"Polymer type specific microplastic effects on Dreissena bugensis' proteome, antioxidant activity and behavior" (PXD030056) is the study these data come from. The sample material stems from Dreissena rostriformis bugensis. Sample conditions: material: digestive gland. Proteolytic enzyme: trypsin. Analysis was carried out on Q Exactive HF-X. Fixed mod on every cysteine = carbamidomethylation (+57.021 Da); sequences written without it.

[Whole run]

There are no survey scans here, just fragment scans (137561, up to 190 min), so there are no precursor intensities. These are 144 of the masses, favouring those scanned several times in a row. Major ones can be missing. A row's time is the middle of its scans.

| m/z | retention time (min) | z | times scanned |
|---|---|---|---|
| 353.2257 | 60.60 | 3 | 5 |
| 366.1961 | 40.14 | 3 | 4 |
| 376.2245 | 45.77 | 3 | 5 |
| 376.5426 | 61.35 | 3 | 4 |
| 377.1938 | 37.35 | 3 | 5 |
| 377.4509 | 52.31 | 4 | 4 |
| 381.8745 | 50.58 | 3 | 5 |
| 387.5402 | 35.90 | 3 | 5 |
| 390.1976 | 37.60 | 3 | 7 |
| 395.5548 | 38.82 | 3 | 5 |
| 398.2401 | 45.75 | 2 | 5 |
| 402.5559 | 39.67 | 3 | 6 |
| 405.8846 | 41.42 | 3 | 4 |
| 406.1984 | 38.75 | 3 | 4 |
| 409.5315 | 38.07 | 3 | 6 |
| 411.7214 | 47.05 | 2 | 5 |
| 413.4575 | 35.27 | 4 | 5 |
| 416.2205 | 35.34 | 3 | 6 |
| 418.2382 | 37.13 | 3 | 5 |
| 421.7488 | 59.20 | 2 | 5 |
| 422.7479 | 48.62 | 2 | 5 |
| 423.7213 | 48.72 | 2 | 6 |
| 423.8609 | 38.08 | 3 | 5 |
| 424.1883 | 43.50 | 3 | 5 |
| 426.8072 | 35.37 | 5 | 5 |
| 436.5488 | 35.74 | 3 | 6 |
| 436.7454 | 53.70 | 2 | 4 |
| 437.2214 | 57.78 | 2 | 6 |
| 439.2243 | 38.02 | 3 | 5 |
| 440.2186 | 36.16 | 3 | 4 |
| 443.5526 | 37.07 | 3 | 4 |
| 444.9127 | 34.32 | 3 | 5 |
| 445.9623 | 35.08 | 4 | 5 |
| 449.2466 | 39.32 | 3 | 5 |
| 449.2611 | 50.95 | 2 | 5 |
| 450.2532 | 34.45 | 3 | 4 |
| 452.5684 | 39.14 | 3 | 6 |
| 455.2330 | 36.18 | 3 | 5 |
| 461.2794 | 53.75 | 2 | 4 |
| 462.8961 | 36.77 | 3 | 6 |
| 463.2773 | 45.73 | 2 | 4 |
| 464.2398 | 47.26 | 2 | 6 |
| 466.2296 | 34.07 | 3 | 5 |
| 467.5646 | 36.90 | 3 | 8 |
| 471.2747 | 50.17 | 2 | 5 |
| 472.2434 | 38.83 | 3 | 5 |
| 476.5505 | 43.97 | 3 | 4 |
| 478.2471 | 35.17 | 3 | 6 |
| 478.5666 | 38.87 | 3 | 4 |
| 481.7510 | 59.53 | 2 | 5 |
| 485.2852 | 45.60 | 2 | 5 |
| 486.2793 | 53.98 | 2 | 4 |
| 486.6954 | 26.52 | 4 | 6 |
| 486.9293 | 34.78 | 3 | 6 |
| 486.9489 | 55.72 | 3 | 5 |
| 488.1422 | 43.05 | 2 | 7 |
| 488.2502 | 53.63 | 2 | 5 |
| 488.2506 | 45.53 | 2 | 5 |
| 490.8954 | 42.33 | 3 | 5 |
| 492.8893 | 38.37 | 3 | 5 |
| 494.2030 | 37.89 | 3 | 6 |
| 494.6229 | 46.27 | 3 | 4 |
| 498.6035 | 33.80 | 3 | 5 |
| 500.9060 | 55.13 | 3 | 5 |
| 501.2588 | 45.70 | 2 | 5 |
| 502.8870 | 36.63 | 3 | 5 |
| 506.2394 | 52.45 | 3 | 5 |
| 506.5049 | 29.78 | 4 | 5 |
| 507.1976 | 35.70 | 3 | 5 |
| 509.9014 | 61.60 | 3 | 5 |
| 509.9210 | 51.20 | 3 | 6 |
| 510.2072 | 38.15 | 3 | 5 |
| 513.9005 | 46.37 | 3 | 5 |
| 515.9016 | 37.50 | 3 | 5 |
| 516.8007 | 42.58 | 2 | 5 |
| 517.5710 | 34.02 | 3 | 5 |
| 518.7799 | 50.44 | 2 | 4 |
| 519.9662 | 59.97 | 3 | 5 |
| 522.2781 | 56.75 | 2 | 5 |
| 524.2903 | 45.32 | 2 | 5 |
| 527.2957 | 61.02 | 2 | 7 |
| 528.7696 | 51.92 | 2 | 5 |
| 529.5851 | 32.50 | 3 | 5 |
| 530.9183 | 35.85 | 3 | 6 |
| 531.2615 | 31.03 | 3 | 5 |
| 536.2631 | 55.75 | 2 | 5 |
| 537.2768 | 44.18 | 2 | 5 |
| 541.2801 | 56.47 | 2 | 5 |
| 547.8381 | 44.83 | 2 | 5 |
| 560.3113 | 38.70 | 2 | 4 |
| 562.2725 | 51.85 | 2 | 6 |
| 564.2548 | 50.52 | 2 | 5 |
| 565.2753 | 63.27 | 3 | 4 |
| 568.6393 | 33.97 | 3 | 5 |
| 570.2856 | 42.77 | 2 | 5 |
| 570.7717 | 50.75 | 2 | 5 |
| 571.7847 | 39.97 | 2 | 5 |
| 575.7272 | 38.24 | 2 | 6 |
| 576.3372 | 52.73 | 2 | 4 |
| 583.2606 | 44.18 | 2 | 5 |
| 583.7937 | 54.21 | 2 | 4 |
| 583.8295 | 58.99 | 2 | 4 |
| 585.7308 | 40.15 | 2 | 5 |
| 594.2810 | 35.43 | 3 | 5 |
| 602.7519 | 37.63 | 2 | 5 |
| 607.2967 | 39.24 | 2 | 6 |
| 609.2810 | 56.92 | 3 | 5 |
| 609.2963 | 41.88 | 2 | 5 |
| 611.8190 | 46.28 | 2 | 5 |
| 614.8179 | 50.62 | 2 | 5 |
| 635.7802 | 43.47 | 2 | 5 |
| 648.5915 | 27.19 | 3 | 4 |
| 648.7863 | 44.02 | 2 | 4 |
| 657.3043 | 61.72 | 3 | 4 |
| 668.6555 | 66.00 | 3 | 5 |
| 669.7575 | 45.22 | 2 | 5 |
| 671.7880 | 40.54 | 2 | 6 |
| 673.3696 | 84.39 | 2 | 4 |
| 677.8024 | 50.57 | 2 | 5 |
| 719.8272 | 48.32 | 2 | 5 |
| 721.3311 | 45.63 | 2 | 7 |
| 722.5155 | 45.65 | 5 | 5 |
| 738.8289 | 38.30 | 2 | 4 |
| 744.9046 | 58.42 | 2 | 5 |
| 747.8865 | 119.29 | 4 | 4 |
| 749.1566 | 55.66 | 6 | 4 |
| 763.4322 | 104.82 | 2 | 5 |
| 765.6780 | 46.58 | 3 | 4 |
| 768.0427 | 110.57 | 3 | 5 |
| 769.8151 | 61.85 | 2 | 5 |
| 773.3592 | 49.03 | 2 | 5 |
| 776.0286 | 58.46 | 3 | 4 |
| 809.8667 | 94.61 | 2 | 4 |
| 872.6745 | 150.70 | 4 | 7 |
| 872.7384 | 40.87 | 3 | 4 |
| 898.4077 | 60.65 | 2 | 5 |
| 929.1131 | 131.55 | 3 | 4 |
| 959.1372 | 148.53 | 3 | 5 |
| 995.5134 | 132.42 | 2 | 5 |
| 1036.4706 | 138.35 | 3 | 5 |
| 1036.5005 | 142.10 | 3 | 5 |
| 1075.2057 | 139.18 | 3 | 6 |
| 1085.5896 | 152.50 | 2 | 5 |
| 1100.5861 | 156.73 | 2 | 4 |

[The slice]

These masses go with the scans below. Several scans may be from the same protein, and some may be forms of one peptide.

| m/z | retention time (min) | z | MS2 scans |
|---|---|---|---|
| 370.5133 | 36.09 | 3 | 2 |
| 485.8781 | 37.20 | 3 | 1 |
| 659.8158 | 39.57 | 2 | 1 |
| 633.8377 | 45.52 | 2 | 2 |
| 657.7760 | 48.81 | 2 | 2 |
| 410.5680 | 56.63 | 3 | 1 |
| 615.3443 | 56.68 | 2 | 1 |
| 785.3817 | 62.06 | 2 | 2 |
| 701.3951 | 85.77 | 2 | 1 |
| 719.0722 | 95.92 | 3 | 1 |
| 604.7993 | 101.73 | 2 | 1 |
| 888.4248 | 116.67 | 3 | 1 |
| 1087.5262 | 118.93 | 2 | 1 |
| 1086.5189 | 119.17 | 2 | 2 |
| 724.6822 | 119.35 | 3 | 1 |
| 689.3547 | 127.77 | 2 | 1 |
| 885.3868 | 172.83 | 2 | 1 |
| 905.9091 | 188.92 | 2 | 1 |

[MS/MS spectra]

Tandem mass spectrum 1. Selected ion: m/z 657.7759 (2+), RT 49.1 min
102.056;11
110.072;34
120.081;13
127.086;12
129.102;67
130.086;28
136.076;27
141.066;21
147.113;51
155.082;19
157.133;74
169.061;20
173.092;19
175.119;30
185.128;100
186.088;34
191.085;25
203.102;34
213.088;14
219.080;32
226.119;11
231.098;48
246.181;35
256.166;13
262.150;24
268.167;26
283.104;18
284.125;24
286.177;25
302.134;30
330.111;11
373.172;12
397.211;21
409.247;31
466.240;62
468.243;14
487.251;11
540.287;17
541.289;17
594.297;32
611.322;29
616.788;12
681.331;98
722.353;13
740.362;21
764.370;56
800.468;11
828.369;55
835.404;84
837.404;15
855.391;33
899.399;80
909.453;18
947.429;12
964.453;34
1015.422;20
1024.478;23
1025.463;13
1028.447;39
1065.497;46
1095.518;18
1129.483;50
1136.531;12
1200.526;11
Proposed peptide: unidentified
Some peaks fit a peptide that may have been co-isolated: LATEAM[Oxidation]SQGFSR/2 at m/z 657.31, with 175.119 y1 | 185.128 b2 | 262.150 y2 | 286.177 b3 | 466.240 y4 | 594.297 y5 | 681.331 y6 | 828.369 y7 | 899.399 y8 | 1028.447 y9 | 1200.526 y11

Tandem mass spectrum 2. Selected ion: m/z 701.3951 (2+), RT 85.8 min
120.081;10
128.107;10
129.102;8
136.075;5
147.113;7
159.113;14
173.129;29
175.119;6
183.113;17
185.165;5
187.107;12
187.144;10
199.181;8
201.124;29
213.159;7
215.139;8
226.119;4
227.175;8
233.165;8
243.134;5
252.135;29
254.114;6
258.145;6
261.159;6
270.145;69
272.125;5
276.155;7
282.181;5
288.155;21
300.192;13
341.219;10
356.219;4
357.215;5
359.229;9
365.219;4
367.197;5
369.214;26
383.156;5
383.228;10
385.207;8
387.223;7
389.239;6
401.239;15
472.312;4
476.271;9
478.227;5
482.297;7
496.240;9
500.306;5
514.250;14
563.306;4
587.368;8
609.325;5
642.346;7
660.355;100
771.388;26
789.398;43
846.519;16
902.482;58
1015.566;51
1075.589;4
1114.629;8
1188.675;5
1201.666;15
Proposed peptide: VTSVLIEPSSIEK
Posterior probability: 99%
Protein: Proteasome subunit alpha type (DPMN_004024, A0A9D4RSL6, Dreissena polymorpha)
Interpreted peaks: 129.102 y1-H2O | 147.113 y1 | 159.113 internal SV-CO | 173.129 a2 | 183.113 b2-H2O | 185.165 internal VL-CO | 187.107 internal SV | 199.181 internal LI-CO | 201.124 b2 | 213.159 internal VL | 215.139 internal IE-CO | 227.175 internal LI | 243.134 internal IE | 254.114 internal PSS-H2O | 258.145 y2-H2O | 270.145 b3-H2O | 272.125 internal PSS | 276.155 y2 | 282.181 internal SVL-H2O | 288.155 b3 | 300.192 internal SVL | 356.219 internal LIE | 359.229 a4 | 369.214 b4-H2O | 385.207 internal PSSI | 387.223 b4 | 389.239 y3 | 401.239 internal TSVL | 472.312 a5 | 476.271 y4 | 482.297 b5-H2O | 500.306 b5 | 514.250 internal PSSIE | 563.306 y5 | 642.346 y6-H2O | 660.355 y6 | 771.388 y7-H2O | 789.398 y7 | 902.482 y8 | 1015.566 y9 | 1114.629 y10 | 1201.666 y11

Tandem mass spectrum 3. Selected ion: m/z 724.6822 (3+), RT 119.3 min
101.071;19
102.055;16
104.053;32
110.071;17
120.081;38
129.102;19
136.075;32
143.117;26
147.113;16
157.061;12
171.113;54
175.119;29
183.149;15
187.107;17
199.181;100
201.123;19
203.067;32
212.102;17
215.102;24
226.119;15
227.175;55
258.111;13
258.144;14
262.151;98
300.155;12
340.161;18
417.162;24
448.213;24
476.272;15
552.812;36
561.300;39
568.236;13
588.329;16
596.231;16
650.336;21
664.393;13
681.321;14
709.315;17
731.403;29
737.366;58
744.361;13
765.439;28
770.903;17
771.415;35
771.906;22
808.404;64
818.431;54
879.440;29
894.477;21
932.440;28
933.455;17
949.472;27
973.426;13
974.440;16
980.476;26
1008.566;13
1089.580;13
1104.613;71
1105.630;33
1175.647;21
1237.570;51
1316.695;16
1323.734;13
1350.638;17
Proposed peptide: ILEVDDHIGCAMSGLIADSR
Posterior probability: 99%
Protein: Proteasome subunit alpha type (DPMN_004024, A0A9D4RSL6, Dreissena polymorpha)
Interpreted peaks: 102.055 imm E | 104.053 imm M | 110.071 imm H | 175.119 y1 | 199.181 a2 | 227.175 b2 | 258.144 internal SGL | 262.151 y2 | 300.155 internal IAD | 448.213 y4 | 561.300 y5 | 731.403 y7 | 744.361 y14^2 | 818.431 y8 | 932.440 y9-NH3 | 949.472 y9 | 973.426 y18^2 | 1237.570 y12 | 1350.638 y13

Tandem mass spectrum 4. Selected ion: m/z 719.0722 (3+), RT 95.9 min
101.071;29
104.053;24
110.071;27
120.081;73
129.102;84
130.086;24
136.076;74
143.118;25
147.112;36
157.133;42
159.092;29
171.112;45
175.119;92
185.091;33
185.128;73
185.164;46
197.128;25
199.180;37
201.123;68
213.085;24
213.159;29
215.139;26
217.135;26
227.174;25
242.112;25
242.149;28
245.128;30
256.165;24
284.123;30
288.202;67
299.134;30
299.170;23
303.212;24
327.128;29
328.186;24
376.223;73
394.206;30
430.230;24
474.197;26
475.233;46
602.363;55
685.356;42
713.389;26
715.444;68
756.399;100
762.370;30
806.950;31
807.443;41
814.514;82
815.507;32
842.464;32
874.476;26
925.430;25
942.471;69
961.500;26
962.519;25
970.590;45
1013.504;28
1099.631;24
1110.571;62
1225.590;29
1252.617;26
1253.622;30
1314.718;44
Proposed peptide: LGSTAIGIQSNE[Methyl]GVVLAVEKR
Posterior probability: 75%
Protein: Proteasome subunit alpha type (DPMN_004024, A0A9D4RSL6, Dreissena polymorpha), if the peptide is right
Interpreted peaks: 101.071 imm Q | 143.118 a2 | 171.112 b2 | 175.119 y1 | 242.149 internal AIG | 256.165 internal GVV | 299.170 internal GIQ | 303.212 y2 | 430.230 b5 | 602.363 y5 | 713.389 precursor-NH3^3 | 715.444 y6 | 806.950 y15^2 | 814.514 y7 | 970.590 y9 | 1225.590 b13-NH3 | 1314.718 y12

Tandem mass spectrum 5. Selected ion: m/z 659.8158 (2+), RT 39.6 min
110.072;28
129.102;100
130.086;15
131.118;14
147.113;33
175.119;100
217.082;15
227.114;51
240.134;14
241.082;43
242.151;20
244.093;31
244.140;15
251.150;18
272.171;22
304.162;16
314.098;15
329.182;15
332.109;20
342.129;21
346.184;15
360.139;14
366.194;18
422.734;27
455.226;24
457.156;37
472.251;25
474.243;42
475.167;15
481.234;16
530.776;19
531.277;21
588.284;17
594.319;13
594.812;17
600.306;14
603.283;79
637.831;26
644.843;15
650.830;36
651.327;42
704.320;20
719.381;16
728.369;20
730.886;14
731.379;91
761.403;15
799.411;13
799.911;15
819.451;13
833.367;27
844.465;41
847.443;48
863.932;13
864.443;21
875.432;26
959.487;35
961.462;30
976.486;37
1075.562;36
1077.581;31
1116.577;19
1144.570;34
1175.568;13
Proposed peptide: [Acetyl]-TDTDLKEQGNR
Posterior probability: 99%
Protein: E3 ubiquitin-protein ligase CHIP (DPMN_024257, A0A9D4RCI9, Dreissena polymorpha)
Interpreted peaks: 175.119 y1 | 241.082 b2-H2O | 314.098 internal DTD-H2O | 332.109 internal DTD | 342.129 b3-H2O | 346.184 y3 | 360.139 b3 | 366.194 y6^2 | 422.734 y7^2 | 457.156 b4-H2O | 474.243 y4 | 475.167 b4 | 530.776 y9^2 | 531.277 y9^2 13C | 588.284 y10^2 | 603.283 y5 | 731.379 y6 | 844.465 y7 | 959.487 y8 | 1175.568 y10
Likely co-fragmented peptide: DAGIKEAEAEER/2 at m/z 659.32, with 244.093 b3 | 304.162 y2 | 704.320 y6 | 833.367 y7 | 961.462 y8

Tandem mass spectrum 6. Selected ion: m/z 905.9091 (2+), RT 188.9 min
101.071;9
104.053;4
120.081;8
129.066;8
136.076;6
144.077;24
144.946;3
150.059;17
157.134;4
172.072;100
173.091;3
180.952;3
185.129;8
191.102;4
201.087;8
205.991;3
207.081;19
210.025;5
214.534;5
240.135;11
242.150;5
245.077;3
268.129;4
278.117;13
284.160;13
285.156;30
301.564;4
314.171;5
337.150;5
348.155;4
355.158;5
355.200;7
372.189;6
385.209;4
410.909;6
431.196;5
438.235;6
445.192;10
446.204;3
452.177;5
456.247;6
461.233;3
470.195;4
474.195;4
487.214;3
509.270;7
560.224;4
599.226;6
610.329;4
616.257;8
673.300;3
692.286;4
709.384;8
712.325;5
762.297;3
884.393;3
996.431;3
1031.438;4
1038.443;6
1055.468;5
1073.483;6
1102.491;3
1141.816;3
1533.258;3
Proposed peptide: not identified

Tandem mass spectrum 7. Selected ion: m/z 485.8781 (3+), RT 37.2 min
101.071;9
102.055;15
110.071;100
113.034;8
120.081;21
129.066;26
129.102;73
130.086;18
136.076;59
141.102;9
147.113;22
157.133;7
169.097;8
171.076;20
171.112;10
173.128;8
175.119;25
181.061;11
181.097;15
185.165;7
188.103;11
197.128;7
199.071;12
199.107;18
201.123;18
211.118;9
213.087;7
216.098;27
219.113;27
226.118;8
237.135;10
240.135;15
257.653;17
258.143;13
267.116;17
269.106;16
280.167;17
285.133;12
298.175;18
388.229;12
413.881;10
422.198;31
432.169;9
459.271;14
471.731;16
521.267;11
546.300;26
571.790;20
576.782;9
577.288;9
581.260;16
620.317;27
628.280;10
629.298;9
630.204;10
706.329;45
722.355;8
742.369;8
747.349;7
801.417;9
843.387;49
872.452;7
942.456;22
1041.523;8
Proposed peptide: YMHFDDDEKQK
Posterior probability: 55%
Protein: AP complex subunit sigma (DPMN_094783, A0A9D4L6N2, Dreissena polymorpha), if the peptide is right
Interpreted peaks: 101.071 imm Q | 102.055 imm E | 110.071 imm H | 120.081 imm F | 129.102 y1-H2O | 130.086 y1-NH3 | 136.076 imm Y | 147.113 y1 | 257.653 y4-H2O^2 | 258.143 y2-NH3 | 267.116 a2 | 432.169 b3 | 581.260 y9^2

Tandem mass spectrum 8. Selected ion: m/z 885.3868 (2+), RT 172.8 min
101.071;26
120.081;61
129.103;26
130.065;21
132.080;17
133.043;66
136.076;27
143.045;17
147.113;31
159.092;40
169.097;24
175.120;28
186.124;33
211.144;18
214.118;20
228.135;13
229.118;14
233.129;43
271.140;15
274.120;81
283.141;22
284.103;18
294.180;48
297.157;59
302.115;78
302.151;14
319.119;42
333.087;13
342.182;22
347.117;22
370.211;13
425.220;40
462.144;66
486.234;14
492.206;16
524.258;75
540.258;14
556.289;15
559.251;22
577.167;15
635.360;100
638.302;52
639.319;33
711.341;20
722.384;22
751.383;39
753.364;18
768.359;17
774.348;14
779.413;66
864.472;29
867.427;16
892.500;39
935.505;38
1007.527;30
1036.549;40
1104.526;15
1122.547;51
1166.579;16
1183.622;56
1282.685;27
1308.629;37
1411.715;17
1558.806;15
Proposed peptide: DWCWDDLGSPLMFK
Posterior probability: 99%
Protein: Peptidase S1 domain-containing protein (DPMN_035713, A0A9D4M7T9, Dreissena polymorpha)
Interpreted peaks: 120.081 imm F | 129.103 y1-H2O | 133.043 imm C(cam) | 147.113 y1 | 159.092 imm W | 274.120 a2 | 284.103 b2-H2O | 294.180 y2 | 302.115 b2 | 342.182 internal PLM | 425.220 y3 | 462.144 b3 | 577.167 internal CWDD | 635.360 y5 | 722.384 y6 | 779.413 y7 | 892.500 y8 | 1007.527 y9 | 1104.526 y10-H2O | 1122.547 y10 | 1308.629 y11

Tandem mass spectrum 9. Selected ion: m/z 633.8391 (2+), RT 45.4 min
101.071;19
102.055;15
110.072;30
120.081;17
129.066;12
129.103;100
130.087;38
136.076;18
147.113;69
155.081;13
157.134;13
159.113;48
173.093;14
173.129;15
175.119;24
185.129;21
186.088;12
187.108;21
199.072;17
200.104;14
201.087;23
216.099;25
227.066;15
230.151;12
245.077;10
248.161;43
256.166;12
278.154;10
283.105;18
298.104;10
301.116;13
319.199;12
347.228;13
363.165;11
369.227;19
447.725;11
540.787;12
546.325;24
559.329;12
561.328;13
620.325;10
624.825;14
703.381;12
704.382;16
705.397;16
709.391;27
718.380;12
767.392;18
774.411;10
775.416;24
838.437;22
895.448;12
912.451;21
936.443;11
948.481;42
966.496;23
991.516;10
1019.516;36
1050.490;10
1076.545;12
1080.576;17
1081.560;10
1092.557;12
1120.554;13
Proposed peptide: TKLSACISSATK
Posterior probability: 45%
Protein: C2H2-type domain-containing protein (DPMN_044055, A0A9D4D292, Dreissena polymorpha), if the peptide is right
Interpreted peaks: 129.103 y1-H2O | 130.087 y1-NH3 | 147.113 y1 | 230.151 b2 | 248.161 y2 | 319.199 y3 | 624.825 precursor-H2O^2 | 774.411 b7 | 948.481 b9 | 1019.516 b10 | 1120.554 b11

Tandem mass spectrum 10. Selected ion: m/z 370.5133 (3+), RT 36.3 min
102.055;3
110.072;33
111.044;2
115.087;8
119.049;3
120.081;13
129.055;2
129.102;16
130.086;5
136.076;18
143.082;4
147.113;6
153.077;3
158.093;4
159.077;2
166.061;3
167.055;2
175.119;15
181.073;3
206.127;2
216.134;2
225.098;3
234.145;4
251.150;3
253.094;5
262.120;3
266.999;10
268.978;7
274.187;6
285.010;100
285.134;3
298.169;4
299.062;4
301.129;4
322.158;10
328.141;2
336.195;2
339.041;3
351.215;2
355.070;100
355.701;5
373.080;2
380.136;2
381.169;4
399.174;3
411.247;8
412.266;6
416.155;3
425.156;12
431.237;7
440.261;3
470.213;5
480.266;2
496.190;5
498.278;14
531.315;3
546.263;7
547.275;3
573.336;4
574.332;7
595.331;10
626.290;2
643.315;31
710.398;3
Proposed peptide: YYHDPSLSK
Posterior probability: 55%
Protein: Sema domain-containing protein (DPMN_000298, A0A9D4MFJ9, Dreissena polymorpha), if the peptide is right
Interpreted peaks: 110.072 imm H | 129.102 y1-H2O | 130.086 y1-NH3 | 136.076 imm Y | 147.113 y1 | 216.134 y2-H2O | 234.145 y2 | 531.315 y5

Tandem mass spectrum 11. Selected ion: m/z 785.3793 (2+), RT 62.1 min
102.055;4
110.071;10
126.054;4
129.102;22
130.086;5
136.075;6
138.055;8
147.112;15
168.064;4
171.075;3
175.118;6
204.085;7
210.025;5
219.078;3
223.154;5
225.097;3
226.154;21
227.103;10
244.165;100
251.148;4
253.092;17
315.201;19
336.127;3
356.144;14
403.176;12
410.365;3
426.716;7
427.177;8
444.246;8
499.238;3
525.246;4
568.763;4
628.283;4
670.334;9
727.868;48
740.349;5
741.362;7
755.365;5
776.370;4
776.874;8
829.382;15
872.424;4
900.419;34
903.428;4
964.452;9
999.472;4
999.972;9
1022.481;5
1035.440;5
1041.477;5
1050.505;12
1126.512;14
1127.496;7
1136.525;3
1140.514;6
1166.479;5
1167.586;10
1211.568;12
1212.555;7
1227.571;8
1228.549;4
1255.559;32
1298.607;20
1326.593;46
Proposed peptide: DMRPLSEAPEEAPK
Posterior probability: 99%
Protein: Uncharacterized protein (DPMN_111328, A0A9D4KE85, Dreissena polymorpha)
Interpreted peaks: 102.055 imm E | 129.102 y1-H2O | 130.086 y1-NH3 | 147.112 y1 | 219.078 a2 | 226.154 y2-H2O | 227.103 internal PE | 244.165 y2 | 315.201 y3 | 356.144 internal PEE | 403.176 b3 | 444.246 y4 | 499.238 b9^2 | 628.283 b11^2 | 670.334 y6 | 727.868 y13^2 | 776.370 precursor-H2O^2 | 776.874 precursor-NH3^2 | 829.382 b7 | 872.424 a8 | 900.419 b8 | 1126.512 b10 | 1167.586 y11 | 1227.571 a11 | 1255.559 b11 | 1298.607 a12 | 1326.593 b12

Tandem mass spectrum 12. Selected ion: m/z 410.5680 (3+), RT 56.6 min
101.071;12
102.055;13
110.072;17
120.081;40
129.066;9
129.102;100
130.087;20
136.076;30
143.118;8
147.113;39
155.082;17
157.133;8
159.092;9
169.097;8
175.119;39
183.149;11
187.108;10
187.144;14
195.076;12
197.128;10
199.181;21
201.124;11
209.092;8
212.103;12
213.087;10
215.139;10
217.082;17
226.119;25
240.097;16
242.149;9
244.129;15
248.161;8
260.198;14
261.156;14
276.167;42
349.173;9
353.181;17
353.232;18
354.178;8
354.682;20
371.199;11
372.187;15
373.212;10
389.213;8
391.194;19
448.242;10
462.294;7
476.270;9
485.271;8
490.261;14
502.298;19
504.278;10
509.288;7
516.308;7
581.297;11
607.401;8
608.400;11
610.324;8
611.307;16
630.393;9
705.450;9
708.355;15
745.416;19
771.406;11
Proposed peptide: DKLQAAVIDTR
Posterior probability: 85%
Protein: Uncharacterized protein (DPMN_159702, A0A9D4ENS5, Dreissena polymorpha)
Interpreted peaks: 101.071 imm Q | 175.119 y1 | 226.119 b2-H2O | 244.129 b2 | 276.167 y2 | 373.212 y7^2 | 391.194 y3 | 485.271 b4 | 504.278 y4 | 610.324 b6-NH3 | 745.416 y7

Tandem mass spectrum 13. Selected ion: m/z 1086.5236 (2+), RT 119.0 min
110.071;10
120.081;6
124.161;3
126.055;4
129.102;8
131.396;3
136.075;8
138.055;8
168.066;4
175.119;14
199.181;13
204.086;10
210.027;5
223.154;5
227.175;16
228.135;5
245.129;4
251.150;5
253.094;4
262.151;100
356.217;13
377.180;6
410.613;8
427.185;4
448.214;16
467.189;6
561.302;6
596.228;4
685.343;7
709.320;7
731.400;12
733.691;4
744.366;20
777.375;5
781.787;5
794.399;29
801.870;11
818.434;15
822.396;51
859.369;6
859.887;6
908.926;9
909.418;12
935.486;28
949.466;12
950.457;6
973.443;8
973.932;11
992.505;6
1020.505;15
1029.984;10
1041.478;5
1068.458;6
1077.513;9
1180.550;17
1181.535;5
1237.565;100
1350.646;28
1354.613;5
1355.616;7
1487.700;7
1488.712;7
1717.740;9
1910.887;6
The same neutral mass as scan 3, at another charge and at about the same time. Recurring here: scan 3's y5, y7, y8, y9, y12, y13, y14^2 and y18^2.
Proposed peptide: ILEVDDHIGCAMSGLIADSR
Posterior probability: 99%
Protein: Proteasome subunit alpha type (DPMN_004024, A0A9D4RSL6, Dreissena polymorpha)
Interpreted peaks: 110.071 imm H | 175.119 y1 | 199.181 a2 | 223.154 internal HI-CO | 227.175 b2 | 245.129 y2-NH3 | 251.150 internal HI | 253.094 internal DH | 262.151 y2 | 356.217 b3 | 377.180 y3 | 448.214 y4 | 467.189 internal VDDH | 561.302 y5 | 685.343 b6 | 731.400 y7 | 744.366 y14^2 | 794.399 a7 | 801.870 y15^2 | 818.434 y8 | 822.396 b7 | 859.369 y16^2 | 908.926 y17^2 | 935.486 b8 | 949.466 y9 | 973.443 y18^2 | 992.505 b9 | 1020.505 y10 | 1029.984 y19^2 | 1077.513 precursor-H2O^2 | 1180.550 y11 | 1237.565 y12 | 1350.646 y13 | 1354.613 b12 | 1355.616 b12 13C | 1487.700 y14 | 1488.712 y14 13C | 1717.740 y16 | 1910.887 b18

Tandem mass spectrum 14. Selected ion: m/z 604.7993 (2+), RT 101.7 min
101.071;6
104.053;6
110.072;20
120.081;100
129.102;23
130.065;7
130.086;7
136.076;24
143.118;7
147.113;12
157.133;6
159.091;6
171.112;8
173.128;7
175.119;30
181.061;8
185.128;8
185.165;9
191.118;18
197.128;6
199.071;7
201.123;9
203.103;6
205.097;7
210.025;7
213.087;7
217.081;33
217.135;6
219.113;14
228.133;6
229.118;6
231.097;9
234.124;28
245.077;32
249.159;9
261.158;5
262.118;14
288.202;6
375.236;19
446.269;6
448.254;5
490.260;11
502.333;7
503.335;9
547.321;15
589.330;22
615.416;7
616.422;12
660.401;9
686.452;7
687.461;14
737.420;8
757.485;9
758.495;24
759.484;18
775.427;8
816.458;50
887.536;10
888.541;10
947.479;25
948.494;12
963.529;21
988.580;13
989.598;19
Proposed peptide: NFGDDITSALR
Posterior probability: 98%
Protein: E3 ubiquitin-protein ligase CHIP (DPMN_024257, A0A9D4RCI9, Dreissena polymorpha)
Interpreted peaks: 120.081 imm F | 175.119 y1 | 234.124 a2 | 262.118 b2 | 288.202 y2 | 446.269 y4 | 547.321 y5 | 660.401 y6 | 775.427 y7 | 947.479 y9
Likely co-fragmented peptide: FATEAAITILR/2 at m/z 603.35, with 219.113 b2 | 502.333 y4 | 615.416 y5 | 686.452 y6 | 757.485 y7

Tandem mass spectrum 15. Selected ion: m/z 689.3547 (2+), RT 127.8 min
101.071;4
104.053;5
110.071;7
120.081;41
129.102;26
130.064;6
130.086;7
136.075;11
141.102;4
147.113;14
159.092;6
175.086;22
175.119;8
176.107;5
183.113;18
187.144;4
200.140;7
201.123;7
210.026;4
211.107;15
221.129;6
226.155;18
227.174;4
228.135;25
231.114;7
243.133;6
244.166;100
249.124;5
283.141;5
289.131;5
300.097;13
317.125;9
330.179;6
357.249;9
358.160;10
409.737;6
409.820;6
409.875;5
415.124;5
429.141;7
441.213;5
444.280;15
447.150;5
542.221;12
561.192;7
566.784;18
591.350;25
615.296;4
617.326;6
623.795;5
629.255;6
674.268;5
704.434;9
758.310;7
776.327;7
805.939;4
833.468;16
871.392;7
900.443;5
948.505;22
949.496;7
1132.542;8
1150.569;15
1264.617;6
Proposed peptide: no confident match

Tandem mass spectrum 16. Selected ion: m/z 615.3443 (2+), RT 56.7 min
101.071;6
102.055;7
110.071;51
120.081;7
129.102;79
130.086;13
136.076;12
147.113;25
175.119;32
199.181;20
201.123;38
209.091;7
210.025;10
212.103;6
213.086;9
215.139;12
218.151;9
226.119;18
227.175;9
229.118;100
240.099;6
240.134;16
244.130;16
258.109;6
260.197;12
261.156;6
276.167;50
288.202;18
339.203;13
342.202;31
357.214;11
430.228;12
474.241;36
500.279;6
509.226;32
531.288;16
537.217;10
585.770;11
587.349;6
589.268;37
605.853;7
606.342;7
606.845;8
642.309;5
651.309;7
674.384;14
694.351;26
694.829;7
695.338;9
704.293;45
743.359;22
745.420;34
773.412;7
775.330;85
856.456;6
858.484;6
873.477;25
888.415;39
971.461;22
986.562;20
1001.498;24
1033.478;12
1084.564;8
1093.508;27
The same neutral mass as scan 12, at another charge and at about the same time. Shared peaks include that scan's b2, y1, y2 and y7.
Proposed peptide: DKLQAAVIDTR
Posterior probability: 99%
Protein: Uncharacterized protein (DPMN_159702, A0A9D4ENS5, Dreissena polymorpha)
Interpreted peaks: 101.071 imm Q | 175.119 y1 | 226.119 b2-H2O | 244.130 b2 | 276.167 y2 | 339.203 b3-H2O | 357.214 b3 | 606.342 precursor-H2O^2 | 606.845 precursor-H2O^2 13C | 674.384 y6 | 745.420 y7 | 856.456 y8-NH3 | 873.477 y8 | 986.562 y9

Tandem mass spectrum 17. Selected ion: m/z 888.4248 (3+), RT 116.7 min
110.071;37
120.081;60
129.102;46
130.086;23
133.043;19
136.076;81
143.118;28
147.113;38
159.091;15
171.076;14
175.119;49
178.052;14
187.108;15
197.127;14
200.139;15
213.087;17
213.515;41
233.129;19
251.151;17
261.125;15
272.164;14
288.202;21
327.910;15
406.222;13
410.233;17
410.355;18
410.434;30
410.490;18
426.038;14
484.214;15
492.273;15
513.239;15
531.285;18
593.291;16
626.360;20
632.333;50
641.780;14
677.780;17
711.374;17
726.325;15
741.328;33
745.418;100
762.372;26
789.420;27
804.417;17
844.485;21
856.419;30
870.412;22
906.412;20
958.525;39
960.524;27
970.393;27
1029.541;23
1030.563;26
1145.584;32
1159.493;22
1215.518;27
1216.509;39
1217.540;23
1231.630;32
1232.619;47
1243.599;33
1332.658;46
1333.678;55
Proposed peptide: not identified
Some peaks fit a peptide that may have been co-isolated: LHEDM[Oxidation]VCSVAGITSDANVLTNELR/3 at m/z 887.43, with 175.119 y1 | 251.151 b2 | 288.202 y2 | 531.285 y4 | 632.333 y5 | 741.328 b6 | 745.418 y6 | 844.485 y7 | 1215.518 b11 | 1231.630 y11

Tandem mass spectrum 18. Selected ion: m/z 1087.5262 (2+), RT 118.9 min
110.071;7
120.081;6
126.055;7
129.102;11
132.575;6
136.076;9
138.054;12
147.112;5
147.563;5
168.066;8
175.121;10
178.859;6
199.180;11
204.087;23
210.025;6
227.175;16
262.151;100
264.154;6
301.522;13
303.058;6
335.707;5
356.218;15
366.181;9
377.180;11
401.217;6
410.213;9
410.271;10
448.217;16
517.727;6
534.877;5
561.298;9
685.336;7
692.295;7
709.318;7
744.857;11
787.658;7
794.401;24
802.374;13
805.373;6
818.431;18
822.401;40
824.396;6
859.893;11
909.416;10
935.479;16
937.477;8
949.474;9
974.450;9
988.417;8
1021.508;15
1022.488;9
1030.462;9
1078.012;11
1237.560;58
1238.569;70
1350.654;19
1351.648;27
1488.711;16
Proposed peptide: ILEVDDHIGCAMSGLIADSR picked at isotope +2
Posterior probability: 99%
Protein: Proteasome subunit alpha type (DPMN_004024, A0A9D4RSL6, Dreissena polymorpha)
Interpreted peaks: 110.071 imm H | 175.121 y1 | 199.180 a2 | 227.175 b2 | 262.151 y2 | 356.218 b3 | 377.180 y3 | 448.217 y4 | 561.298 y5 | 685.336 b6 | 794.401 a7 | 818.431 y8 | 822.401 b7 | 935.479 b8 | 949.474 y9 | 1078.012 precursor-NH3^2 | 1237.560 y12 | 1238.569 y12 13C | 1350.654 y13 | 1351.648 y13 13C

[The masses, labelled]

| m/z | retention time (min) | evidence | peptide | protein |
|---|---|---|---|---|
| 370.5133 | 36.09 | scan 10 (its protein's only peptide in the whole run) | YYHDPSLSK (uncertain) | Sema domain-containing protein (A0A9D4MFJ9), if the peptide is right (rests on one peptide) |
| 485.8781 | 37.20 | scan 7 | YMHFDDDEKQK (uncertain) | AP complex subunit sigma (A0A9D4L6N2), if the peptide is right |
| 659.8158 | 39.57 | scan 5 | [Acetyl]-TDTDLKEQGNR | E3 ubiquitin-protein ligase CHIP (A0A9D4RCI9) |
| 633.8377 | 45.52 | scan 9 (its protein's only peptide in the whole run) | TKLSACISSATK (only a guess) | C2H2-type domain-containing protein (A0A9D4D292), if the peptide is right (rests on one peptide) |
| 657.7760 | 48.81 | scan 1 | unassigned | - |
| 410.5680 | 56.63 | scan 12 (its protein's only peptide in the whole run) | DKLQAAVIDTR | Uncharacterized protein (A0A9D4ENS5) (rests on one peptide) |
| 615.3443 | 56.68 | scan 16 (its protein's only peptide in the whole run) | DKLQAAVIDTR | Uncharacterized protein (A0A9D4ENS5) (rests on one peptide) |
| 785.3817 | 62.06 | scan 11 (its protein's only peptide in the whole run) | DMRPLSEAPEEAPK | Uncharacterized protein (A0A9D4KE85) (rests on one peptide) |
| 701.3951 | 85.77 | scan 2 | VTSVLIEPSSIEK | Proteasome subunit alpha type (A0A9D4RSL6) |
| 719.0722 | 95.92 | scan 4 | LGSTAIGIQSNE[Methyl]GVVLAVEKR (uncertain) | Proteasome subunit alpha type (A0A9D4RSL6), if the peptide is right |
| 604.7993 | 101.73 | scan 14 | NFGDDITSALR | E3 ubiquitin-protein ligase CHIP (A0A9D4RCI9) |
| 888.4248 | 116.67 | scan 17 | unassigned | - |
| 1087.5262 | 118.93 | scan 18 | ILEVDDHIGCAMSGLIADSR picked at isotope +2 | Proteasome subunit alpha type (A0A9D4RSL6) |
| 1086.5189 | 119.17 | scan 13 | ILEVDDHIGCAMSGLIADSR | Proteasome subunit alpha type (A0A9D4RSL6) |
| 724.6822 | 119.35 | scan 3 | ILEVDDHIGCAMSGLIADSR | Proteasome subunit alpha type (A0A9D4RSL6) |
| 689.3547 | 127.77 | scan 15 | unassigned | - |
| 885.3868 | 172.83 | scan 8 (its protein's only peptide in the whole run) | DWCWDDLGSPLMFK | Peptidase S1 domain-containing protein (A0A9D4M7T9) (rests on one peptide) |
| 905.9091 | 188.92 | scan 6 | unassigned | - |

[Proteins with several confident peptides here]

- Scans 2, 3, 13 and 18: 2 peptides of Proteasome subunit alpha type (DPMN_004024, A0A9D4RSL6, Dreissena polymorpha). These scans cover residues 54-86 of its 241 residues. Scan 4 may belong here too.
- Scans 5 and 14: 2 peptides of E3 ubiquitin-protein ligase CHIP (DPMN_024257, A0A9D4RCI9, Dreissena polymorpha). These scans cover residues 2-12 and 107-117 of its 281 residues.